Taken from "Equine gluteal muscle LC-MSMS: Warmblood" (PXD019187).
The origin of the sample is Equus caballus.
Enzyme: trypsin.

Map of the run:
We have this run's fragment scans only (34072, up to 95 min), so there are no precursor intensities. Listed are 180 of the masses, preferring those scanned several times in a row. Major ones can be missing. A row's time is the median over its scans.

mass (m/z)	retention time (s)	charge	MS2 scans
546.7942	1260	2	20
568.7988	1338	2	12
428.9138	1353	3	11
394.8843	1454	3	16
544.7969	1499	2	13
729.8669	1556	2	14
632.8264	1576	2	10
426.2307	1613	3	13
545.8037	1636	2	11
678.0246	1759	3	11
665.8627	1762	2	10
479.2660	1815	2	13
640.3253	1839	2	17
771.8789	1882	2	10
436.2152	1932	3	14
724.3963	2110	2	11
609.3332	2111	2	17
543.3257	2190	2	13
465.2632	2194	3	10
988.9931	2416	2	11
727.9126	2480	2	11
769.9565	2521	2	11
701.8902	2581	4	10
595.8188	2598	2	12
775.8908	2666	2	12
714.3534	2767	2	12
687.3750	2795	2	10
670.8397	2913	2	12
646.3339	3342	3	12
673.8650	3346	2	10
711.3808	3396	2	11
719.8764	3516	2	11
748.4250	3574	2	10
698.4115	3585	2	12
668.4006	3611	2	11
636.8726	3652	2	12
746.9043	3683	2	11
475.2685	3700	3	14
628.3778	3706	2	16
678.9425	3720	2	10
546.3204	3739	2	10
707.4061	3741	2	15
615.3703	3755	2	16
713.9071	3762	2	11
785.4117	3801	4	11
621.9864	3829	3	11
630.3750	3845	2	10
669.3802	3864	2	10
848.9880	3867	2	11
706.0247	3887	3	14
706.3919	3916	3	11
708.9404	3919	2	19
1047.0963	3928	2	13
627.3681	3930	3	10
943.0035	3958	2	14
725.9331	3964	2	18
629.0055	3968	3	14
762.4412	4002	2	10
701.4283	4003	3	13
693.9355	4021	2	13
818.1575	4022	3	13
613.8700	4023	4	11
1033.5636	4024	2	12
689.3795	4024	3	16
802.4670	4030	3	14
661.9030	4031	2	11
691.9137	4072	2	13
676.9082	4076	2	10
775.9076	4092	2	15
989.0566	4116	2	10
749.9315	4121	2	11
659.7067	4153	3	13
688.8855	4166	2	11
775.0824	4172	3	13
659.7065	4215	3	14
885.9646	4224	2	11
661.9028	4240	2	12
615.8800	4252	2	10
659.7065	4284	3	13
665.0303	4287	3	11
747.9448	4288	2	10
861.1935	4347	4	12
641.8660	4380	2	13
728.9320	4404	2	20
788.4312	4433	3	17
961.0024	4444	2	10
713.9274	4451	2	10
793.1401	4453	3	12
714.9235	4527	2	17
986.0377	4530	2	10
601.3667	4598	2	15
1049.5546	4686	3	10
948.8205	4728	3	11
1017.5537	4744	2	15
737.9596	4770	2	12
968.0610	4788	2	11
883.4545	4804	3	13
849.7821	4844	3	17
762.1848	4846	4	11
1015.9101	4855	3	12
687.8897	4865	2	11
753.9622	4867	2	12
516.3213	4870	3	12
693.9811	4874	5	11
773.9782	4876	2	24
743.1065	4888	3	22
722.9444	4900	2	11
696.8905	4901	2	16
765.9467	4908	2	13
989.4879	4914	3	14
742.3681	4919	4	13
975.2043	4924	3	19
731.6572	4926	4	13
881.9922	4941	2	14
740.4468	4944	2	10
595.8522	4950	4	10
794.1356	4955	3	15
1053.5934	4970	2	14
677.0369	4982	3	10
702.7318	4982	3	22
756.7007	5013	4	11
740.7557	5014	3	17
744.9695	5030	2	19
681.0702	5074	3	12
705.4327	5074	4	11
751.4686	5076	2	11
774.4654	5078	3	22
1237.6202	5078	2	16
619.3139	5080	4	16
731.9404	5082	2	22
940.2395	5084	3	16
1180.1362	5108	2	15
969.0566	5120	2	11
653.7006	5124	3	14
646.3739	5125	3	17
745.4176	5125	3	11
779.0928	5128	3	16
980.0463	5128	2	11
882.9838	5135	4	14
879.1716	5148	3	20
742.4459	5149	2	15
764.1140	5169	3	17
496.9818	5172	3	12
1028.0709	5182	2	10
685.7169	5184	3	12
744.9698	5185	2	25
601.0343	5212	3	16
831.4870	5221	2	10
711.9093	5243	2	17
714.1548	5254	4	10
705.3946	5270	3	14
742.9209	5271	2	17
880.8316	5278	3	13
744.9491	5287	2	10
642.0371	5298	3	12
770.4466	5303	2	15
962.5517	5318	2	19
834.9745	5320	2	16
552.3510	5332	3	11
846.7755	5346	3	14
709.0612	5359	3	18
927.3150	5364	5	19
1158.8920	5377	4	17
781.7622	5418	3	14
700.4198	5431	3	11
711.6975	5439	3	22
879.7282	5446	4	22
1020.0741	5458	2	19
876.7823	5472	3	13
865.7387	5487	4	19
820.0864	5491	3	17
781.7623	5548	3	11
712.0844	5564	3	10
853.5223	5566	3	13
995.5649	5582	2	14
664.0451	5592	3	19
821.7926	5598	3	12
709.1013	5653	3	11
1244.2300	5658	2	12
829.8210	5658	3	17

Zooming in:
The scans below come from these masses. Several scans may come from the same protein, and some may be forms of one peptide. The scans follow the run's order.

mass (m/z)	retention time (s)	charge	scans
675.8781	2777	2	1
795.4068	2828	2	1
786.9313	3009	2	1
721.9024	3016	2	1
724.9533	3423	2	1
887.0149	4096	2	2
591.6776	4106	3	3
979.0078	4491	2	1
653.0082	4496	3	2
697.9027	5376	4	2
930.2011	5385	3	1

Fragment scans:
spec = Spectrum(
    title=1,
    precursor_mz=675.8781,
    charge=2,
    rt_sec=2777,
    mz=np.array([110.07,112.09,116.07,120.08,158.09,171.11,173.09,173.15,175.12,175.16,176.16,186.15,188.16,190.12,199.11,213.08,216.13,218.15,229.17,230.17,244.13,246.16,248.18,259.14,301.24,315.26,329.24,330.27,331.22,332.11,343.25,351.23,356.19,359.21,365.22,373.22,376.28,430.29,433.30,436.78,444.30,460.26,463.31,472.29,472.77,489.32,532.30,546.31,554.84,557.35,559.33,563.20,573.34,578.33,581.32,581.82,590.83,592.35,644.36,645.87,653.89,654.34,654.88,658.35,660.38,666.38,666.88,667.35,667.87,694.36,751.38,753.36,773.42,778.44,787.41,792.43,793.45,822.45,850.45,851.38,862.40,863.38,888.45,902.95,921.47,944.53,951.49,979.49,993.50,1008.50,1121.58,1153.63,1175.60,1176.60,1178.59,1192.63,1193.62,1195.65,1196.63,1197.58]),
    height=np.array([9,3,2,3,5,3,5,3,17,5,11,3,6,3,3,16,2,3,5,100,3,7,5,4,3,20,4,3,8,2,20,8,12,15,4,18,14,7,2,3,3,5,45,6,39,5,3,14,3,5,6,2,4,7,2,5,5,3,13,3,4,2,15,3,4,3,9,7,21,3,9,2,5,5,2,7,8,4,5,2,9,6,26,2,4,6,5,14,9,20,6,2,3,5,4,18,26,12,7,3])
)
Marked peaks: 376.28 (y1) | 463.31 (y2) | 343.25 (b1) | 430.29 (b2) | 315.26 (a1) | 489.32 (a3) | 666.88 (parent-18^2) | 230.17 (intact tag)
Leading candidate: [+229.1629]-ISSADGQSK[+229.1629] (very low)
Protein: Olfactory receptor (OR13F8, F6XZ72), if the peptide is right

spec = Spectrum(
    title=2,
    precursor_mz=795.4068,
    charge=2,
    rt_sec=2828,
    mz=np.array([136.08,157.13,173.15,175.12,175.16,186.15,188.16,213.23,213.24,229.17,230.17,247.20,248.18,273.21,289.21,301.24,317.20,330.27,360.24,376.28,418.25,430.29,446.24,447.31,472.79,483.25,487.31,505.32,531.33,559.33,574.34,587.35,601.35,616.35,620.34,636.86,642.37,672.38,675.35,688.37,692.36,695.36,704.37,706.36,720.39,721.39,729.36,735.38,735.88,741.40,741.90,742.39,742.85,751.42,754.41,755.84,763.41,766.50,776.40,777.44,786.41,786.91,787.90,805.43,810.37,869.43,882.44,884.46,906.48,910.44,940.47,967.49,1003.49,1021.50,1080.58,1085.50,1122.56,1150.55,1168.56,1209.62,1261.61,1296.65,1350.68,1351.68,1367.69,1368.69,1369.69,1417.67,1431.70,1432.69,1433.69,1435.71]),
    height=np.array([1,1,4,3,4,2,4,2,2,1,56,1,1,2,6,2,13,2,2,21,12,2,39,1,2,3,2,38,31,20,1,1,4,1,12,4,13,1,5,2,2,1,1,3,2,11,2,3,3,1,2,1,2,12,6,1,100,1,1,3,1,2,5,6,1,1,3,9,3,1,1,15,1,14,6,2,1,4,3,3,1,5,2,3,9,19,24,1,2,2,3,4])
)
Marked peaks: 376.28 (y1) | 505.32 (y2) | 620.34 (y3) | 721.39 (y4) | 884.46 (y5) | 317.20 (b1) | 446.24 (b2) | 559.33 (b3) | 706.36 (b4) | 869.43 (b5) | 1085.50 (b7) | 487.31 (y2-18) | 704.37 (y4-17) | 967.49 (y6-64) | 1080.58 (y7-64) | 1209.62 (y8-64) | 642.37 (b4-64) | 805.43 (b5-64) | 906.48 (b6-64) | 1021.50 (b7-64) | 1150.55 (b8-64) | 289.21 (a1) | 418.25 (a2) | 531.33 (a3) | 763.41 (parent-64^2) | 786.41 (parent-18^2) | 136.08 (imm Y) | 230.17 (intact tag) | 786.91 (parent-18^2 iso1)
Leading candidate: [+229.1629]-SEIM[+15.9949]YTDEK[+229.1629] (high)
Protein: Lipocalin/cytosolic fatty-acid binding domain-containing protein (LOC100050100, A0A9L0RPN5)

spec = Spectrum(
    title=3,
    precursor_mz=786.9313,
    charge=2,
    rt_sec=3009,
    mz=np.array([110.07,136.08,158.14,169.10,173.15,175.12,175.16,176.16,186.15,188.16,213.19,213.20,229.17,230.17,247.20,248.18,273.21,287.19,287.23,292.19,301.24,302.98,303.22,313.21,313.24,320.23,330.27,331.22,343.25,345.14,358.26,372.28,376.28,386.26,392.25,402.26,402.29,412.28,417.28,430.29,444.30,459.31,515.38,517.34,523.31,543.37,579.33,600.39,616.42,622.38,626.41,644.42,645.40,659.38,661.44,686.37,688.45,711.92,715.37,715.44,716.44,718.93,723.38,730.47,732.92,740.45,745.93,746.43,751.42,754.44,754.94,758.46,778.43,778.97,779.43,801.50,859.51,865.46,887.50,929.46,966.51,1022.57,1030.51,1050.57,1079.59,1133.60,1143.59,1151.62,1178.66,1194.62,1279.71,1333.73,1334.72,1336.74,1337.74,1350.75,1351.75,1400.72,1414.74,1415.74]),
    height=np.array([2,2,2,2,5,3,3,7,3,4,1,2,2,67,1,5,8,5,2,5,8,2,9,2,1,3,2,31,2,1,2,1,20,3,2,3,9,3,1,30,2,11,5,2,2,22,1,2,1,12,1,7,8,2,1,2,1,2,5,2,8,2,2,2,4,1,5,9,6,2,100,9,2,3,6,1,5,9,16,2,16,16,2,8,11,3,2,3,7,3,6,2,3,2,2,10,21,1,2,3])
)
Marked peaks: 376.28 (y1) | 523.31 (y2) | 686.37 (y3) | 929.46 (y5) | 1030.51 (y6) | 1143.59 (y7) | 331.22 (b1) | 430.29 (b2) | 543.37 (b3) | 644.42 (b4) | 758.46 (b5) | 887.50 (b6) | 1050.57 (b7) | 358.26 (y1-18) | 459.31 (y2-64) | 622.38 (y3-64) | 751.42 (y4-64) | 865.46 (y5-64) | 966.51 (y6-64) | 1079.59 (y7-64) | 1178.66 (y8-64) | 412.28 (b2-18) | 626.41 (b4-18) | 740.45 (b5-18) | 1133.60 (b8-64) | 303.22 (a1) | 402.29 (a2) | 515.38 (a3) | 616.42 (a4) | 730.47 (a5) | 859.51 (a6) | 1022.57 (a7) | 754.94 (parent-64^2) | 345.14 (int TNE) | 136.08 (imm Y) | 230.17 (intact tag)
Leading candidate: [+229.1629]-TVITNEYM[+15.9949]K[+229.1629] (high)
Protein: Phosphatidylinositol transfer protein alpha isoform (PITPNA, A0A9L0R7J4)

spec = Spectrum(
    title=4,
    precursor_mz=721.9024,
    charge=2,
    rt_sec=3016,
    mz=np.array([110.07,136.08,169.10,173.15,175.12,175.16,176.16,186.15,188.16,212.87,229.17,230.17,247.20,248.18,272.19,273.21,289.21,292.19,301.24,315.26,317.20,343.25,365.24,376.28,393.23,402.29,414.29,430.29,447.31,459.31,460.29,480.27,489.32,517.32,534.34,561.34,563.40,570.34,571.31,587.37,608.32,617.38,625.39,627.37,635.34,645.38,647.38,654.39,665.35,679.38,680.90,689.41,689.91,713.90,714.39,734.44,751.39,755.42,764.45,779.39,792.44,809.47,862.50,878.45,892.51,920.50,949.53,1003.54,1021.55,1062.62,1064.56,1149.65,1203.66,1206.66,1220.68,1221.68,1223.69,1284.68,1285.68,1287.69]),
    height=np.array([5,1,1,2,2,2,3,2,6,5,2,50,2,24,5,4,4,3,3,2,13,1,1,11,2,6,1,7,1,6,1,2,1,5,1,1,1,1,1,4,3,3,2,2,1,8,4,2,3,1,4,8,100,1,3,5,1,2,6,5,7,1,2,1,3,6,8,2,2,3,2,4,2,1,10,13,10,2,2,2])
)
Marked peaks: 376.28 (y1) | 317.20 (b1) | 430.29 (b2) | 517.32 (b3) | 645.38 (b4) | 792.44 (b5) | 920.50 (b6) | 459.31 (y2-64) | 587.37 (y3-64) | 734.44 (y4-64) | 862.50 (y5-64) | 949.53 (y6-64) | 1062.62 (y7-64) | 627.37 (b4-18) | 1003.54 (b7-64) | 289.21 (a1) | 402.29 (a2) | 489.32 (a3) | 617.38 (a4) | 764.45 (a5) | 892.51 (a6) | 689.91 (parent-64^2) | 230.17 (intact tag)
Leading candidate: [+229.1629]-SISQFQM[+15.9949]K[+229.1629] (high)
Protein: NADH-ubiquinone oxidoreductase chain 5 (MT-ND5, P48656)

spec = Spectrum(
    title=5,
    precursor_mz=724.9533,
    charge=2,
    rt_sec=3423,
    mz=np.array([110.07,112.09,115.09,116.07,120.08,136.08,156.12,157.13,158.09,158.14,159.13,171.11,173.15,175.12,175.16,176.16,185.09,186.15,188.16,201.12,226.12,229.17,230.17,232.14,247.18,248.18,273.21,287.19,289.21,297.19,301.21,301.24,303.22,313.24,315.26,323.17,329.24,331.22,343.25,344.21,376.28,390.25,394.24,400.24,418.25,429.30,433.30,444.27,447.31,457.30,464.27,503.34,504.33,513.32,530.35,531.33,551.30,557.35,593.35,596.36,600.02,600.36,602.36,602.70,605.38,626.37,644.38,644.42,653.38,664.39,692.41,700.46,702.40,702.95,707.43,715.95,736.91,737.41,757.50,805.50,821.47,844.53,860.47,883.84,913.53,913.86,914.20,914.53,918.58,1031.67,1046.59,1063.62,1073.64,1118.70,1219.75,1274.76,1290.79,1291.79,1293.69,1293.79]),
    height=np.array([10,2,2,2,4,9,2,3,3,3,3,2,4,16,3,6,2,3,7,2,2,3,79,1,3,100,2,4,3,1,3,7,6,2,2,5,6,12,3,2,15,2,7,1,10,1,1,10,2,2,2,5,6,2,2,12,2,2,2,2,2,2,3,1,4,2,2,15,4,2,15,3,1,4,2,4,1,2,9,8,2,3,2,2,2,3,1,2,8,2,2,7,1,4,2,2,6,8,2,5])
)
Marked peaks: 376.28 (y1) | 504.33 (y2) | 605.38 (y3) | 692.41 (y4) | 805.50 (y5) | 918.58 (y6) | 1031.67 (y7) | 1118.70 (y8) | 331.22 (b1) | 418.25 (b2) | 531.33 (b3) | 644.42 (b4) | 757.50 (b5) | 844.53 (b6) | 1073.64 (b8) | 394.24 (y5-18^2) | 400.24 (b2-18) | 513.32 (b3-18) | 303.22 (a1) | 390.25 (a2) | 503.34 (a3) | 715.95 (parent-18^2) | 230.17 (intact tag)
Leading candidate: [+229.1629]-TSILISTQK[+229.1629] (high)
Protein: NADH-ubiquinone oxidoreductase chain 5 (MT-ND5, P48656)

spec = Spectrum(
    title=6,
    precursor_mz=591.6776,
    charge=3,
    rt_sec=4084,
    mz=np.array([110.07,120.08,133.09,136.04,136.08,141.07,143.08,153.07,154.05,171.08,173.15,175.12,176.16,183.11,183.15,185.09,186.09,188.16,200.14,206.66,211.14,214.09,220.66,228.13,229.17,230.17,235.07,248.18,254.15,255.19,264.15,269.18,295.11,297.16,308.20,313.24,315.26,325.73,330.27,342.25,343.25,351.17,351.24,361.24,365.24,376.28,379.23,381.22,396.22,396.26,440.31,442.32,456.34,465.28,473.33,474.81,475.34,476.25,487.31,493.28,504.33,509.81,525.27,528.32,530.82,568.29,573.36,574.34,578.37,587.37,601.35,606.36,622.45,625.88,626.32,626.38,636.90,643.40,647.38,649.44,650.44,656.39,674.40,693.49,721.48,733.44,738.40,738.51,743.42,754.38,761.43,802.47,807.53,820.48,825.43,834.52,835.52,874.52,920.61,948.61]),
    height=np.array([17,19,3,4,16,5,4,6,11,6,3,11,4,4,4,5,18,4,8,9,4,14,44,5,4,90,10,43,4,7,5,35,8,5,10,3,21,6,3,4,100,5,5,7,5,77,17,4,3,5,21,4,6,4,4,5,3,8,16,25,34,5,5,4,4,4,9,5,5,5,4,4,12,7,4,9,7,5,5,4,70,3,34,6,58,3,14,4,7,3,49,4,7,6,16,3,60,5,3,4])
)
Marked peaks: 376.28 (y1) | 504.33 (y2) | 738.40 (y4) | 825.43 (y5) | 343.25 (b1) | 440.31 (b2) | 650.44 (b4) | 721.48 (b5) | 835.52 (b6) | 948.61 (b7) | 487.31 (y2-17) | 573.36 (y3-18) | 574.34 (y3-17) | 674.40 (y4-64) | 761.43 (y5-64) | 874.52 (y6-64) | 315.26 (a1) | 622.45 (a4) | 693.49 (a5) | 807.53 (a6) | 920.61 (a7) | 308.20 (int PPL) | 379.23 (int PPLA) | 396.22 (int PLAN) | 493.28 (int PPLAN) | 606.36 (int PPLANL) | 230.17 (intact tag)
Leading candidate: [+229.1629]-LPPLANLSM[+15.9949]SQK[+229.1629] (high)
Protein: NADH-ubiquinone oxidoreductase chain 5 (MT-ND5, P48656)

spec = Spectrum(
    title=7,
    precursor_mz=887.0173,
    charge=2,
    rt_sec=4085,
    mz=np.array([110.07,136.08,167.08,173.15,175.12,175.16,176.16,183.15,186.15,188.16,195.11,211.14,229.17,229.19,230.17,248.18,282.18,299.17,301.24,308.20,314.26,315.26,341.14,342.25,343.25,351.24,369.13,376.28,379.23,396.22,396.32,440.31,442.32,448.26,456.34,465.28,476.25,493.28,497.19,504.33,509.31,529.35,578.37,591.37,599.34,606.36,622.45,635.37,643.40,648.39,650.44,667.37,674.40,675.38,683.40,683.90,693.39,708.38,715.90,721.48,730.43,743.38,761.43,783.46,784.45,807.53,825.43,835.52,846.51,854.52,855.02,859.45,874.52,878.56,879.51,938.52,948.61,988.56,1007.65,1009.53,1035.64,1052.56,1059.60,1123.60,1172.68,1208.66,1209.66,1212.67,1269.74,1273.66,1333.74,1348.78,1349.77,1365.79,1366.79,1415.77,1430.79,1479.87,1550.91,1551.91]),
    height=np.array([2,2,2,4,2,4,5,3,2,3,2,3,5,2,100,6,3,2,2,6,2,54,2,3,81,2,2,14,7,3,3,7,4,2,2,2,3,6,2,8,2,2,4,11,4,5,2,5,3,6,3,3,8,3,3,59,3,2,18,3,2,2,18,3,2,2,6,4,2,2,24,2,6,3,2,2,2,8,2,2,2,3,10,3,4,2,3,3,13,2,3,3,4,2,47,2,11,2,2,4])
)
The same neutral mass as scan 6, at another charge and at about the same time. Recurring here: scan 6's b2, b4, b5, b6, b7, y1, y2 and y5.
Marked peaks: 376.28 (y1) | 504.33 (y2) | 591.37 (y3) | 825.43 (y5) | 938.52 (y6) | 1052.56 (y7) | 1123.60 (y8) | 1333.74 (y10) | 667.37 (y10^2) | 1430.79 (y11) | 715.90 (y11^2) | 343.25 (b1) | 440.31 (b2) | 650.44 (b4) | 721.48 (b5) | 835.52 (b6) | 948.61 (b7) | 1035.64 (b8) | 674.40 (y4-64) | 761.43 (y5-64) | 874.52 (y6-64) | 988.56 (y7-64) | 1059.60 (y8-64) | 1172.68 (y9-64) | 1269.74 (y10-64) | 635.37 (y10-64^2) | 1366.79 (y11-64) | 683.90 (y11-64^2) | 315.26 (a1) | 622.45 (a4) | 807.53 (a6) | 1007.65 (a8) | 855.02 (parent-64^2) | 282.18 (int PLA) | 299.17 (int LAN) | 308.20 (int PPL) | 379.23 (int PPLA) | 396.22 (int PLAN) | 493.28 (int PPLAN) | 509.31 (int PLANL) | 606.36 (int PPLANL) | 230.17 (intact tag)
Leading candidate: [+229.1629]-LPPLANLSM[+15.9949]SQK[+229.1629] (high)
Protein: NADH-ubiquinone oxidoreductase chain 5 (MT-ND5, P48656)

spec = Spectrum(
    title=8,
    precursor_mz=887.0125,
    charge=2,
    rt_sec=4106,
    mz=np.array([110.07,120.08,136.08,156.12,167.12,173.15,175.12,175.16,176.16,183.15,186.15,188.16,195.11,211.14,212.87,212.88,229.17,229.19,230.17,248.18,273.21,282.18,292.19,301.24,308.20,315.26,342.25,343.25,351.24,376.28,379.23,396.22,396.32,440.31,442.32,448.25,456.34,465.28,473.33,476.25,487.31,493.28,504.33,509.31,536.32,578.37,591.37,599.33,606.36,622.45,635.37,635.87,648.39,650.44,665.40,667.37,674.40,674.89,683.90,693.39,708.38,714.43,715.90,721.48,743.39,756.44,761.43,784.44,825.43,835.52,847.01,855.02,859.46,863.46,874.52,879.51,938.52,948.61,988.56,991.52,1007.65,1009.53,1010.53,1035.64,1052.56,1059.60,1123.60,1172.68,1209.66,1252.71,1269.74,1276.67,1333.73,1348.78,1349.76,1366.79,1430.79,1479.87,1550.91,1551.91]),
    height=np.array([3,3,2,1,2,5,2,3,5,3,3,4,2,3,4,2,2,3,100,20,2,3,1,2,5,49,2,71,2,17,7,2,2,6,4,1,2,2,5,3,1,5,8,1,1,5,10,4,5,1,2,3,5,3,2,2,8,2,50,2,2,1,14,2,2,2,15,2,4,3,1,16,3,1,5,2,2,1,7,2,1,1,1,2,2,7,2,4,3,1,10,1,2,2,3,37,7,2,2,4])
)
The same neutral mass as scan 6, at another charge and at about the same time. The peaks in common include that scan's b2, b4, b5, b6, b7, y1, y2 and y5.
Marked peaks: 376.28 (y1) | 504.33 (y2) | 591.37 (y3) | 825.43 (y5) | 938.52 (y6) | 1052.56 (y7) | 1123.60 (y8) | 1333.73 (y10) | 667.37 (y10^2) | 1430.79 (y11) | 715.90 (y11^2) | 343.25 (b1) | 440.31 (b2) | 650.44 (b4) | 721.48 (b5) | 835.52 (b6) | 948.61 (b7) | 1035.64 (b8) | 487.31 (y2-17) | 674.40 (y4-64) | 761.43 (y5-64) | 874.52 (y6-64) | 988.56 (y7-64) | 1059.60 (y8-64) | 1172.68 (y9-64) | 1269.74 (y10-64) | 635.37 (y10-64^2) | 1366.79 (y11-64) | 683.90 (y11-64^2) | 315.26 (a1) | 622.45 (a4) | 1007.65 (a8) | 855.02 (parent-64^2) | 282.18 (int PLA) | 308.20 (int PPL) | 379.23 (int PPLA) | 396.22 (int PLAN) | 493.28 (int PPLAN) | 509.31 (int PLANL) | 606.36 (int PPLANL) | 230.17 (intact tag) | 635.87 (y10-64^2 iso1)
Leading candidate: [+229.1629]-LPPLANLSM[+15.9949]SQK[+229.1629] (high)
Protein: NADH-ubiquinone oxidoreductase chain 5 (MT-ND5, P48656)

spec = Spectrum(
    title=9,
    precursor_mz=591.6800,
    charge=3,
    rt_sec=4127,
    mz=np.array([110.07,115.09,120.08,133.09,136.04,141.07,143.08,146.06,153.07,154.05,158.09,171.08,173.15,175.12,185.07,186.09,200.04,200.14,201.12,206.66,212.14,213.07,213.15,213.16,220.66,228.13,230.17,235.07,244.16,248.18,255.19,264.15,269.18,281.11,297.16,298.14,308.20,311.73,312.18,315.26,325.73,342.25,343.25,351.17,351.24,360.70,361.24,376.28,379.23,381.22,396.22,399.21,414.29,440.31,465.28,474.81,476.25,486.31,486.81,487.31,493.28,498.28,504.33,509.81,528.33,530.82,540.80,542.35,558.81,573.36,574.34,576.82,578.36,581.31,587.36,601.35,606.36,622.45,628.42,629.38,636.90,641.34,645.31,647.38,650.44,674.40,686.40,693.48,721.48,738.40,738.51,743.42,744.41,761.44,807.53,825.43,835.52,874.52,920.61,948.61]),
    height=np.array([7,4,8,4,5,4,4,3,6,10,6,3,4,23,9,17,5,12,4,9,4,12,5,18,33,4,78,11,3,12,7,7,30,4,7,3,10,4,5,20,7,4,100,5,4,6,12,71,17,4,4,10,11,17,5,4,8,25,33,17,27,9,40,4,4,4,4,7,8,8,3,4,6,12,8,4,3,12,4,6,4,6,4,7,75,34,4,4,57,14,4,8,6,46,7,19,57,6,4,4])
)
Same neutral mass as scan 7, in a different charge state. Shared peaks include that scan's b2, b4, b5, b6, b7, y1, y2 and y5.
Marked peaks: 376.28 (y1) | 504.33 (y2) | 738.40 (y4) | 825.43 (y5) | 343.25 (b1) | 440.31 (b2) | 650.44 (b4) | 721.48 (b5) | 835.52 (b6) | 948.61 (b7) | 487.31 (y2-17) | 244.16 (y2-17^2) | 573.36 (y3-18) | 574.34 (y3-17) | 674.40 (y4-64) | 360.70 (y4-18^2) | 761.44 (y5-64) | 874.52 (y6-64) | 315.26 (a1) | 622.45 (a4) | 693.48 (a5) | 807.53 (a6) | 920.61 (a7) | 308.20 (int PPL) | 379.23 (int PPLA) | 396.22 (int PLAN) | 493.28 (int PPLAN) | 606.36 (int PPLANL) | 230.17 (intact tag)
Leading candidate: [+229.1629]-LPPLANLSM[+15.9949]SQK[+229.1629] (high)
Protein: NADH-ubiquinone oxidoreductase chain 5 (MT-ND5, P48656)

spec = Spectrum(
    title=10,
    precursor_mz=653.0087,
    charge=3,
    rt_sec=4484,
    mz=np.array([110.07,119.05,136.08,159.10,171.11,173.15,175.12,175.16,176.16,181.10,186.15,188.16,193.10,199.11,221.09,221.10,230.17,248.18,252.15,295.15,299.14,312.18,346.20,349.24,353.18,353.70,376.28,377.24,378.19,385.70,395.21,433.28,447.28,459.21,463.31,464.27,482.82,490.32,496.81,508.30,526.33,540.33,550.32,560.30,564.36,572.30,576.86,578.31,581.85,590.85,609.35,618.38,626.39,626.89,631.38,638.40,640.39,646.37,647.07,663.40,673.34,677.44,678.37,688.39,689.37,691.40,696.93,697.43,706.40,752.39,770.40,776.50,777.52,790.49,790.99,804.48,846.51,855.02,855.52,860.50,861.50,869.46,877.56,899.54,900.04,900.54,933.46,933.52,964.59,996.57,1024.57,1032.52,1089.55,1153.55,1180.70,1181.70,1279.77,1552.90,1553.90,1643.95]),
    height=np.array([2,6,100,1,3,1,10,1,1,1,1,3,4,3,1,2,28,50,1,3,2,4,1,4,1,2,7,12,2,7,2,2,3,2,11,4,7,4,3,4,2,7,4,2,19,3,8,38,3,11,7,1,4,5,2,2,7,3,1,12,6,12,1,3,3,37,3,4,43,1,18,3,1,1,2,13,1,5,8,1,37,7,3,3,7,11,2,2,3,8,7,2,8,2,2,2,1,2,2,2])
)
Marked peaks: 175.12 (y1) | 312.18 (y2) | 459.21 (y3) | 572.30 (y4) | 673.34 (y5) | 770.40 (y6) | 385.70 (y6^2) | 933.46 (y7) | 1153.55 (y9) | 377.24 (b1) | 464.27 (b2) | 578.31 (b3) | 691.40 (b4) | 804.48 (b5) | 861.50 (b6) | 1024.57 (b7) | 295.15 (y2-17) | 395.21 (y3-64) | 508.30 (y4-64) | 609.35 (y5-64) | 706.40 (y6-64) | 752.39 (y6-18) | 353.70 (y6-64^2) | 869.46 (y7-64) | 1032.52 (y8-64) | 1089.55 (y9-64) | 560.30 (b3-18) | 349.24 (a1) | 550.32 (a3) | 663.40 (a4) | 996.57 (a7) | 171.11 (int LG) | 181.10 (int PT-18) | 193.10 (int GY-28) | 199.11 (int PT) | 221.09 (int GY) | 110.07 (imm H) | 136.08 (imm Y) | 230.17 (intact tag)
Leading candidate: [+229.1629]-FSNLLGYYPTIM[+15.9949]HR (high)
Protein: NADH-ubiquinone oxidoreductase chain 5 (MT-ND5, P48656)

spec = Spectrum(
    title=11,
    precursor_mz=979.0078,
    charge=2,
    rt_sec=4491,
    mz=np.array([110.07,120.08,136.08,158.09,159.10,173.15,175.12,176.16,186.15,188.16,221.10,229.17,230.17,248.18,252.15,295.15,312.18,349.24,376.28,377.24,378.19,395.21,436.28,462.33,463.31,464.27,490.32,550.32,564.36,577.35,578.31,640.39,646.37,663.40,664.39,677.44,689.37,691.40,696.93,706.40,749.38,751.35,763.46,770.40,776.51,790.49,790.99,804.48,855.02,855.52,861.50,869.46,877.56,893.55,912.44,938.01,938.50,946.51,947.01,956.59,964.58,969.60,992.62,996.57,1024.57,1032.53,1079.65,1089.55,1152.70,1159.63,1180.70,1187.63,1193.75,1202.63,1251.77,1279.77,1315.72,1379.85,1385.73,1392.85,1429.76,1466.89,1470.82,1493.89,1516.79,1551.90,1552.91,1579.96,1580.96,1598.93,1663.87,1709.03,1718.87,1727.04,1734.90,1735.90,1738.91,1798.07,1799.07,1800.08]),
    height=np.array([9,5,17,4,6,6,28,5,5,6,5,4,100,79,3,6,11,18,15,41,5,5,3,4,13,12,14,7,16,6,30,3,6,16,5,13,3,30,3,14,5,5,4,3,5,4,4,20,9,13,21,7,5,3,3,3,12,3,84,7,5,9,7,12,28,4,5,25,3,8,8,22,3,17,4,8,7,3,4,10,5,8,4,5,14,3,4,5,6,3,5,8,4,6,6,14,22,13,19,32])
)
Same neutral mass as scan 10, in a different charge state and at about the same time. Shared peaks include that scan's b3, b4, b5, b6, b7, y1, y2 and y6.
Marked peaks: 175.12 (y1) | 312.18 (y2) | 770.40 (y6) | 377.24 (b1) | 464.27 (b2) | 578.31 (b3) | 691.40 (b4) | 804.48 (b5) | 861.50 (b6) | 1024.57 (b7) | 1187.63 (b8) | 1385.73 (b10) | 158.09 (y1-17) | 295.15 (y2-17) | 395.21 (y3-64) | 706.40 (y6-64) | 869.46 (y7-64) | 1032.53 (y8-64) | 1089.55 (y9-64) | 1202.63 (y10-64) | 1315.72 (y11-64) | 1429.76 (y12-64) | 1516.79 (y13-64) | 349.24 (a1) | 436.28 (a2) | 550.32 (a3) | 663.40 (a4) | 996.57 (a7) | 1159.63 (a8) | 947.01 (parent-64^2) | 110.07 (imm H) | 120.08 (imm F) | 136.08 (imm Y) | 230.17 (intact tag)
Leading candidate: [+229.1629]-FSNLLGYYPTIM[+15.9949]HR (high)
Protein: NADH-ubiquinone oxidoreductase chain 5 (MT-ND5, P48656)

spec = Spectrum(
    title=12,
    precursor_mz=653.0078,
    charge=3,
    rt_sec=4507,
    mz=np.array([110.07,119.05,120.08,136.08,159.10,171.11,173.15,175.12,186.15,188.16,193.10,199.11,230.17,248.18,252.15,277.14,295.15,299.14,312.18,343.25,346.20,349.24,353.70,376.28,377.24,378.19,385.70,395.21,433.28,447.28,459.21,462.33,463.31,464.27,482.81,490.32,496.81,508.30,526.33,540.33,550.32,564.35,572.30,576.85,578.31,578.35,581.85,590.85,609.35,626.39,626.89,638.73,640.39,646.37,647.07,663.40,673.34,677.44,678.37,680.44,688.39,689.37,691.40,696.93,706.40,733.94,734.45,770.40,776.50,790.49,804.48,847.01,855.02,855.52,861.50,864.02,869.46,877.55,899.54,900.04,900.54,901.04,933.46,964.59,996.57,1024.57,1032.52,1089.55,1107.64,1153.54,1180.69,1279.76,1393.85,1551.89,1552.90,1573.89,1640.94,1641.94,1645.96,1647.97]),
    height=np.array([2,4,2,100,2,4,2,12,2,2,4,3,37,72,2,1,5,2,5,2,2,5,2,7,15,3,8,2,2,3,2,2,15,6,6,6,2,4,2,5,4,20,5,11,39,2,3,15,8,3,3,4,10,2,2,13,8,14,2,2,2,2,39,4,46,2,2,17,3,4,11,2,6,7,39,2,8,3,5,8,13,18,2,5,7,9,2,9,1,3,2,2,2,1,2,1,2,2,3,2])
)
The same neutral mass as scan 11, at another charge and at about the same time. Recurring here: that scan's b3, b4, b5, b6, b7, y1, y2 and y6.
Marked peaks: 175.12 (y1) | 312.18 (y2) | 459.21 (y3) | 572.30 (y4) | 673.34 (y5) | 770.40 (y6) | 385.70 (y6^2) | 933.46 (y7) | 1153.54 (y9) | 377.24 (b1) | 464.27 (b2) | 578.31 (b3) | 691.40 (b4) | 804.48 (b5) | 861.50 (b6) | 1024.57 (b7) | 295.15 (y2-17) | 395.21 (y3-64) | 508.30 (y4-64) | 609.35 (y5-64) | 706.40 (y6-64) | 353.70 (y6-64^2) | 869.46 (y7-64) | 1032.52 (y8-64) | 1089.55 (y9-64) | 349.24 (a1) | 550.32 (a3) | 663.40 (a4) | 996.57 (a7) | 171.11 (int LG) | 199.11 (int PT) | 110.07 (imm H) | 120.08 (imm F) | 136.08 (imm Y) | 230.17 (intact tag)
Leading candidate: [+229.1629]-FSNLLGYYPTIM[+15.9949]HR (high)
Protein: NADH-ubiquinone oxidoreductase chain 5 (MT-ND5, P48656)

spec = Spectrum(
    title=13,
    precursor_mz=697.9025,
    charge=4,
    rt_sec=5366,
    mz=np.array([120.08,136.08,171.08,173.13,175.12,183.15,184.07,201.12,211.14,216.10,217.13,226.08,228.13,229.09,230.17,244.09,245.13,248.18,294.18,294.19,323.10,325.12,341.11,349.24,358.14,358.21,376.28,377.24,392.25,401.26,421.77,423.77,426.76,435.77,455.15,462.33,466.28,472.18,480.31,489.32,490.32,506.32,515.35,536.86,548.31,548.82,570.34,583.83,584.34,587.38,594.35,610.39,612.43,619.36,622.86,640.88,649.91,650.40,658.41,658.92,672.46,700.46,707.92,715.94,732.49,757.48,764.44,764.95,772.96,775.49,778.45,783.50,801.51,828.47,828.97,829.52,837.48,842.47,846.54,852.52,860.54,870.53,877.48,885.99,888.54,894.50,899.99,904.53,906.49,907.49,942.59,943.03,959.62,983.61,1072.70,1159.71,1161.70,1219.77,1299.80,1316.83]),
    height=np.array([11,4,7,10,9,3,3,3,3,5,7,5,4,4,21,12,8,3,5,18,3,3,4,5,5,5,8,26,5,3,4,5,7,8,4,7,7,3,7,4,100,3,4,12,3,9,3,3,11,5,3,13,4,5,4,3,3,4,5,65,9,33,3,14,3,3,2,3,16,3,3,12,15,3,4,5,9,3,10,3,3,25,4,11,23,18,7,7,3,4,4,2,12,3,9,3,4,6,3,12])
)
Marked peaks: 175.12 (y1) | 732.49 (y4) | 846.54 (y5) | 423.77 (y5^2) | 959.62 (y6) | 480.31 (y6^2) | 1072.70 (y7) | 536.86 (y7^2) | 1219.77 (y8) | 610.39 (y8^2) | 1316.83 (y9) | 658.92 (y9^2) | 715.94 (y10^2) | 772.96 (y11^2) | 837.48 (y12^2) | 894.50 (y13^2) | 377.24 (b1) | 490.32 (b2) | 587.38 (b3) | 700.46 (b4) | 801.51 (b5) | 888.54 (b6) | 515.35 (y2-17) | 829.52 (y5-17) | 942.59 (y6-17) | 1299.80 (y9-17) | 649.91 (y9-18^2) | 650.40 (y9-17^2) | 764.44 (y11-17^2) | 828.47 (y12-18^2) | 828.97 (y12-17^2) | 885.99 (y13-17^2) | 783.50 (b5-18) | 870.53 (b6-18) | 983.61 (b7-18) | 349.24 (a1) | 462.33 (a2) | 672.46 (a4) | 860.54 (a6) | 173.13 (int SI-28) | 183.15 (int LP-28) | 201.12 (int SI) | 211.14 (int LP) | 216.10 (int NE-28) | 217.13 (int PF-28) | 226.08 (int NE-18) | 228.13 (int IN) | 229.09 (int NN) | 244.09 (int NE) | 245.13 (int PF) | 358.14 (int NEN) | 358.21 (int PFL) | 472.18 (int NENN) | 120.08 (imm F) | 230.17 (intact tag) | 764.95 (y11-17^2 iso1)
Leading candidate: [+229.1629]-FLPLTSINENNPFLINSIK[+229.1629]R (high)
Protein: NADH-ubiquinone oxidoreductase chain 5 (MT-ND5, P48656)

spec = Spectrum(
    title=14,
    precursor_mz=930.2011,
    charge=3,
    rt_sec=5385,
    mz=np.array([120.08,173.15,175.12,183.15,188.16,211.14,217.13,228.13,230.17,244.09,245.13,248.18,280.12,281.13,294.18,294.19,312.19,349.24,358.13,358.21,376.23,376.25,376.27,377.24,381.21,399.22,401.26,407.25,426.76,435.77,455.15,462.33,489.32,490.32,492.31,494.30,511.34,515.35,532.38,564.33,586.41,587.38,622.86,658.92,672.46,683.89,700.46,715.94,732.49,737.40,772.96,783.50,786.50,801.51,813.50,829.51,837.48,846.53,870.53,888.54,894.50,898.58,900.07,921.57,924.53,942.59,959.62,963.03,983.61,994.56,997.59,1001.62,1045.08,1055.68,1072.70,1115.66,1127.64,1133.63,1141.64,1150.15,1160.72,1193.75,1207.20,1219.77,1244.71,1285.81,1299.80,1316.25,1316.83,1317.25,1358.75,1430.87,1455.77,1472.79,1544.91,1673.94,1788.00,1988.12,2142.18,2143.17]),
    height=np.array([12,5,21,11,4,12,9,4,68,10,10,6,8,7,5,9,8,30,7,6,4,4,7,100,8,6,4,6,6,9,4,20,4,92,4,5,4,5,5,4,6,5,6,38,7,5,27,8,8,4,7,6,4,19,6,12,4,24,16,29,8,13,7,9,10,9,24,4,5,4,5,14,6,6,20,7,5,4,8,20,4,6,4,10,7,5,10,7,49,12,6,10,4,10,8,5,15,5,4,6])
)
The same neutral mass as scan 13, in a different charge state and at about the same time. Recurring here: scan 13's y7, y8, y9, y9^2, y10^2, y11^2, y12^2 and y13^2.
Marked peaks: 175.12 (y1) | 532.38 (y2) | 732.49 (y4) | 846.53 (y5) | 959.62 (y6) | 1072.70 (y7) | 1219.77 (y8) | 1316.83 (y9) | 658.92 (y9^2) | 1430.87 (y10) | 715.94 (y10^2) | 1544.91 (y11) | 772.96 (y11^2) | 1673.94 (y12) | 837.48 (y12^2) | 1788.00 (y13) | 894.50 (y13^2) | 1988.12 (y15) | 994.56 (y15^2) | 1045.08 (y16^2) | 1150.15 (y18^2) | 377.24 (b1) | 490.32 (b2) | 587.38 (b3) | 700.46 (b4) | 801.51 (b5) | 888.54 (b6) | 1001.62 (b7) | 1115.66 (b8) | 1244.71 (b9) | 1358.75 (b10) | 1472.79 (b11) | 515.35 (y2-17) | 829.51 (y5-17) | 942.59 (y6-17) | 1055.68 (y7-17) | 1299.80 (y9-17) | 1141.64 (y18-17^2) | 783.50 (b5-18) | 870.53 (b6-18) | 983.61 (b7-18) | 1455.77 (b11-17) | 349.24 (a1) | 462.33 (a2) | 672.46 (a4) | 924.53 (parent-17^3) | 183.15 (int LP-28) | 211.14 (int LP) | 217.13 (int PF-28) | 228.13 (int IN) | 244.09 (int NE) | 245.13 (int PF) | 294.18 (int PLT-18) | 312.19 (int PLT) | 358.13 (int NEN) | 358.21 (int PFL) | 399.22 (int PLTS) | 120.08 (imm F) | 230.17 (intact tag)
Leading candidate: [+229.1629]-FLPLTSINENNPFLINSIK[+229.1629]R (high)
Protein: NADH-ubiquinone oxidoreductase chain 5 (MT-ND5, P48656)

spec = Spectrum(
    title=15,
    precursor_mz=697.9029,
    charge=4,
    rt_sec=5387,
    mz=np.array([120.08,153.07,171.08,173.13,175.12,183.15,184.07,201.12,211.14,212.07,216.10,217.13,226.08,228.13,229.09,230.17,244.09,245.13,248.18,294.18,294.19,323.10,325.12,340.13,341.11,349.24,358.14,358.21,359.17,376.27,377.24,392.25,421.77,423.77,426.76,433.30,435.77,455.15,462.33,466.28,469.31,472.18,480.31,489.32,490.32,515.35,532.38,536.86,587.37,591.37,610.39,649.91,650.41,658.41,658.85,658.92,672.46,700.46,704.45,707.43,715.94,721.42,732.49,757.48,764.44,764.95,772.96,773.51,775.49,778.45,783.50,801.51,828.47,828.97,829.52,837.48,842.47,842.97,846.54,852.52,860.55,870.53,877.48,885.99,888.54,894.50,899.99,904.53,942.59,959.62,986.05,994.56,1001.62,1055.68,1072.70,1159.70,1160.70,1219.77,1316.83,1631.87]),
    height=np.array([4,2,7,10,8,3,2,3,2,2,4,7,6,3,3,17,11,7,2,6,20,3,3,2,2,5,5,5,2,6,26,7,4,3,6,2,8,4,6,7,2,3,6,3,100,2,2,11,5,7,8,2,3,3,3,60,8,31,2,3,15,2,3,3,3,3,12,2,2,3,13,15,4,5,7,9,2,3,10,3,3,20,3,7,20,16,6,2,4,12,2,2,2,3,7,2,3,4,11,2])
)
Same neutral mass as scan 14, at another charge and at about the same time. Recurring here: scan 14's y8, y9, y9^2, y10^2, y11^2, y12^2, y13^2 and y15^2.
Marked peaks: 175.12 (y1) | 532.38 (y2) | 732.49 (y4) | 846.54 (y5) | 423.77 (y5^2) | 959.62 (y6) | 480.31 (y6^2) | 1072.70 (y7) | 536.86 (y7^2) | 1219.77 (y8) | 610.39 (y8^2) | 1316.83 (y9) | 658.92 (y9^2) | 715.94 (y10^2) | 772.96 (y11^2) | 837.48 (y12^2) | 894.50 (y13^2) | 994.56 (y15^2) | 377.24 (b1) | 490.32 (b2) | 587.37 (b3) | 700.46 (b4) | 801.51 (b5) | 888.54 (b6) | 1001.62 (b7) | 515.35 (y2-17) | 829.52 (y5-17) | 942.59 (y6-17) | 1055.68 (y7-17) | 649.91 (y9-18^2) | 650.41 (y9-17^2) | 707.43 (y10-17^2) | 764.44 (y11-17^2) | 828.47 (y12-18^2) | 828.97 (y12-17^2) | 885.99 (y13-17^2) | 986.05 (y15-17^2) | 783.50 (b5-18) | 870.53 (b6-18) | 349.24 (a1) | 462.33 (a2) | 672.46 (a4) | 773.51 (a5) | 860.55 (a6) | 173.13 (int SI-28) | 183.15 (int LP-28) | 201.12 (int SI) | 211.14 (int LP) | 216.10 (int NE-28) | 217.13 (int PF-28) | 226.08 (int NE-18) | 228.13 (int IN) | 229.09 (int NN) | 244.09 (int NE) | 245.13 (int PF) | 340.13 (int NEN-18) | 358.14 (int NEN) | 358.21 (int PFL) | 359.17 (int NPF) | 472.18 (int NENN) | 120.08 (imm F) | 230.17 (intact tag) | 764.95 (y11-17^2 iso1)
Leading candidate: [+229.1629]-FLPLTSINENNPFLINSIK[+229.1629]R (high)
Protein: NADH-ubiquinone oxidoreductase chain 5 (MT-ND5, P48656)

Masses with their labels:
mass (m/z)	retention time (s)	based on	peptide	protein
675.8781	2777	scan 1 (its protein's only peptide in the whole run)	[+229.1629]-ISSADGQSK[+229.1629] (only a guess)	OR13F8, if the peptide is right (rests on one peptide)
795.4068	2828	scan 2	[+229.1629]-SEIM[+15.9949]YTDEK[+229.1629]	Lipocalin/cytosolic fatty-acid binding domain-containing protein (A0A9L0RPN5)
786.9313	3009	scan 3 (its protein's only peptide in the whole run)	[+229.1629]-TVITNEYM[+15.9949]K[+229.1629]	PITPNA (rests on one peptide)
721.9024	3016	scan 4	[+229.1629]-SISQFQM[+15.9949]K[+229.1629]	MT-ND5
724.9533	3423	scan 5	[+229.1629]-TSILISTQK[+229.1629]	MT-ND5
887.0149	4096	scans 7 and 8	[+229.1629]-LPPLANLSM[+15.9949]SQK[+229.1629]	MT-ND5
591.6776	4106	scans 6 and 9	[+229.1629]-LPPLANLSM[+15.9949]SQK[+229.1629]	MT-ND5
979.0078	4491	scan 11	[+229.1629]-FSNLLGYYPTIM[+15.9949]HR	MT-ND5
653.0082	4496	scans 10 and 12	[+229.1629]-FSNLLGYYPTIM[+15.9949]HR	MT-ND5
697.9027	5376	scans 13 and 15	[+229.1629]-FLPLTSINENNPFLINSIK[+229.1629]R	MT-ND5
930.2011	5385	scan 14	[+229.1629]-FLPLTSINENNPFLINSIK[+229.1629]R	MT-ND5

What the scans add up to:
- Scans 4, 5, 6, 7, 8, 9, 10, 11, 12, 13, 14 and 15: 5 peptides of NADH-ubiquinone oxidoreductase chain 5 (MT-ND5, P48656). These scans cover residues 435-454, 520-545 and 563-579 of its 604 residues.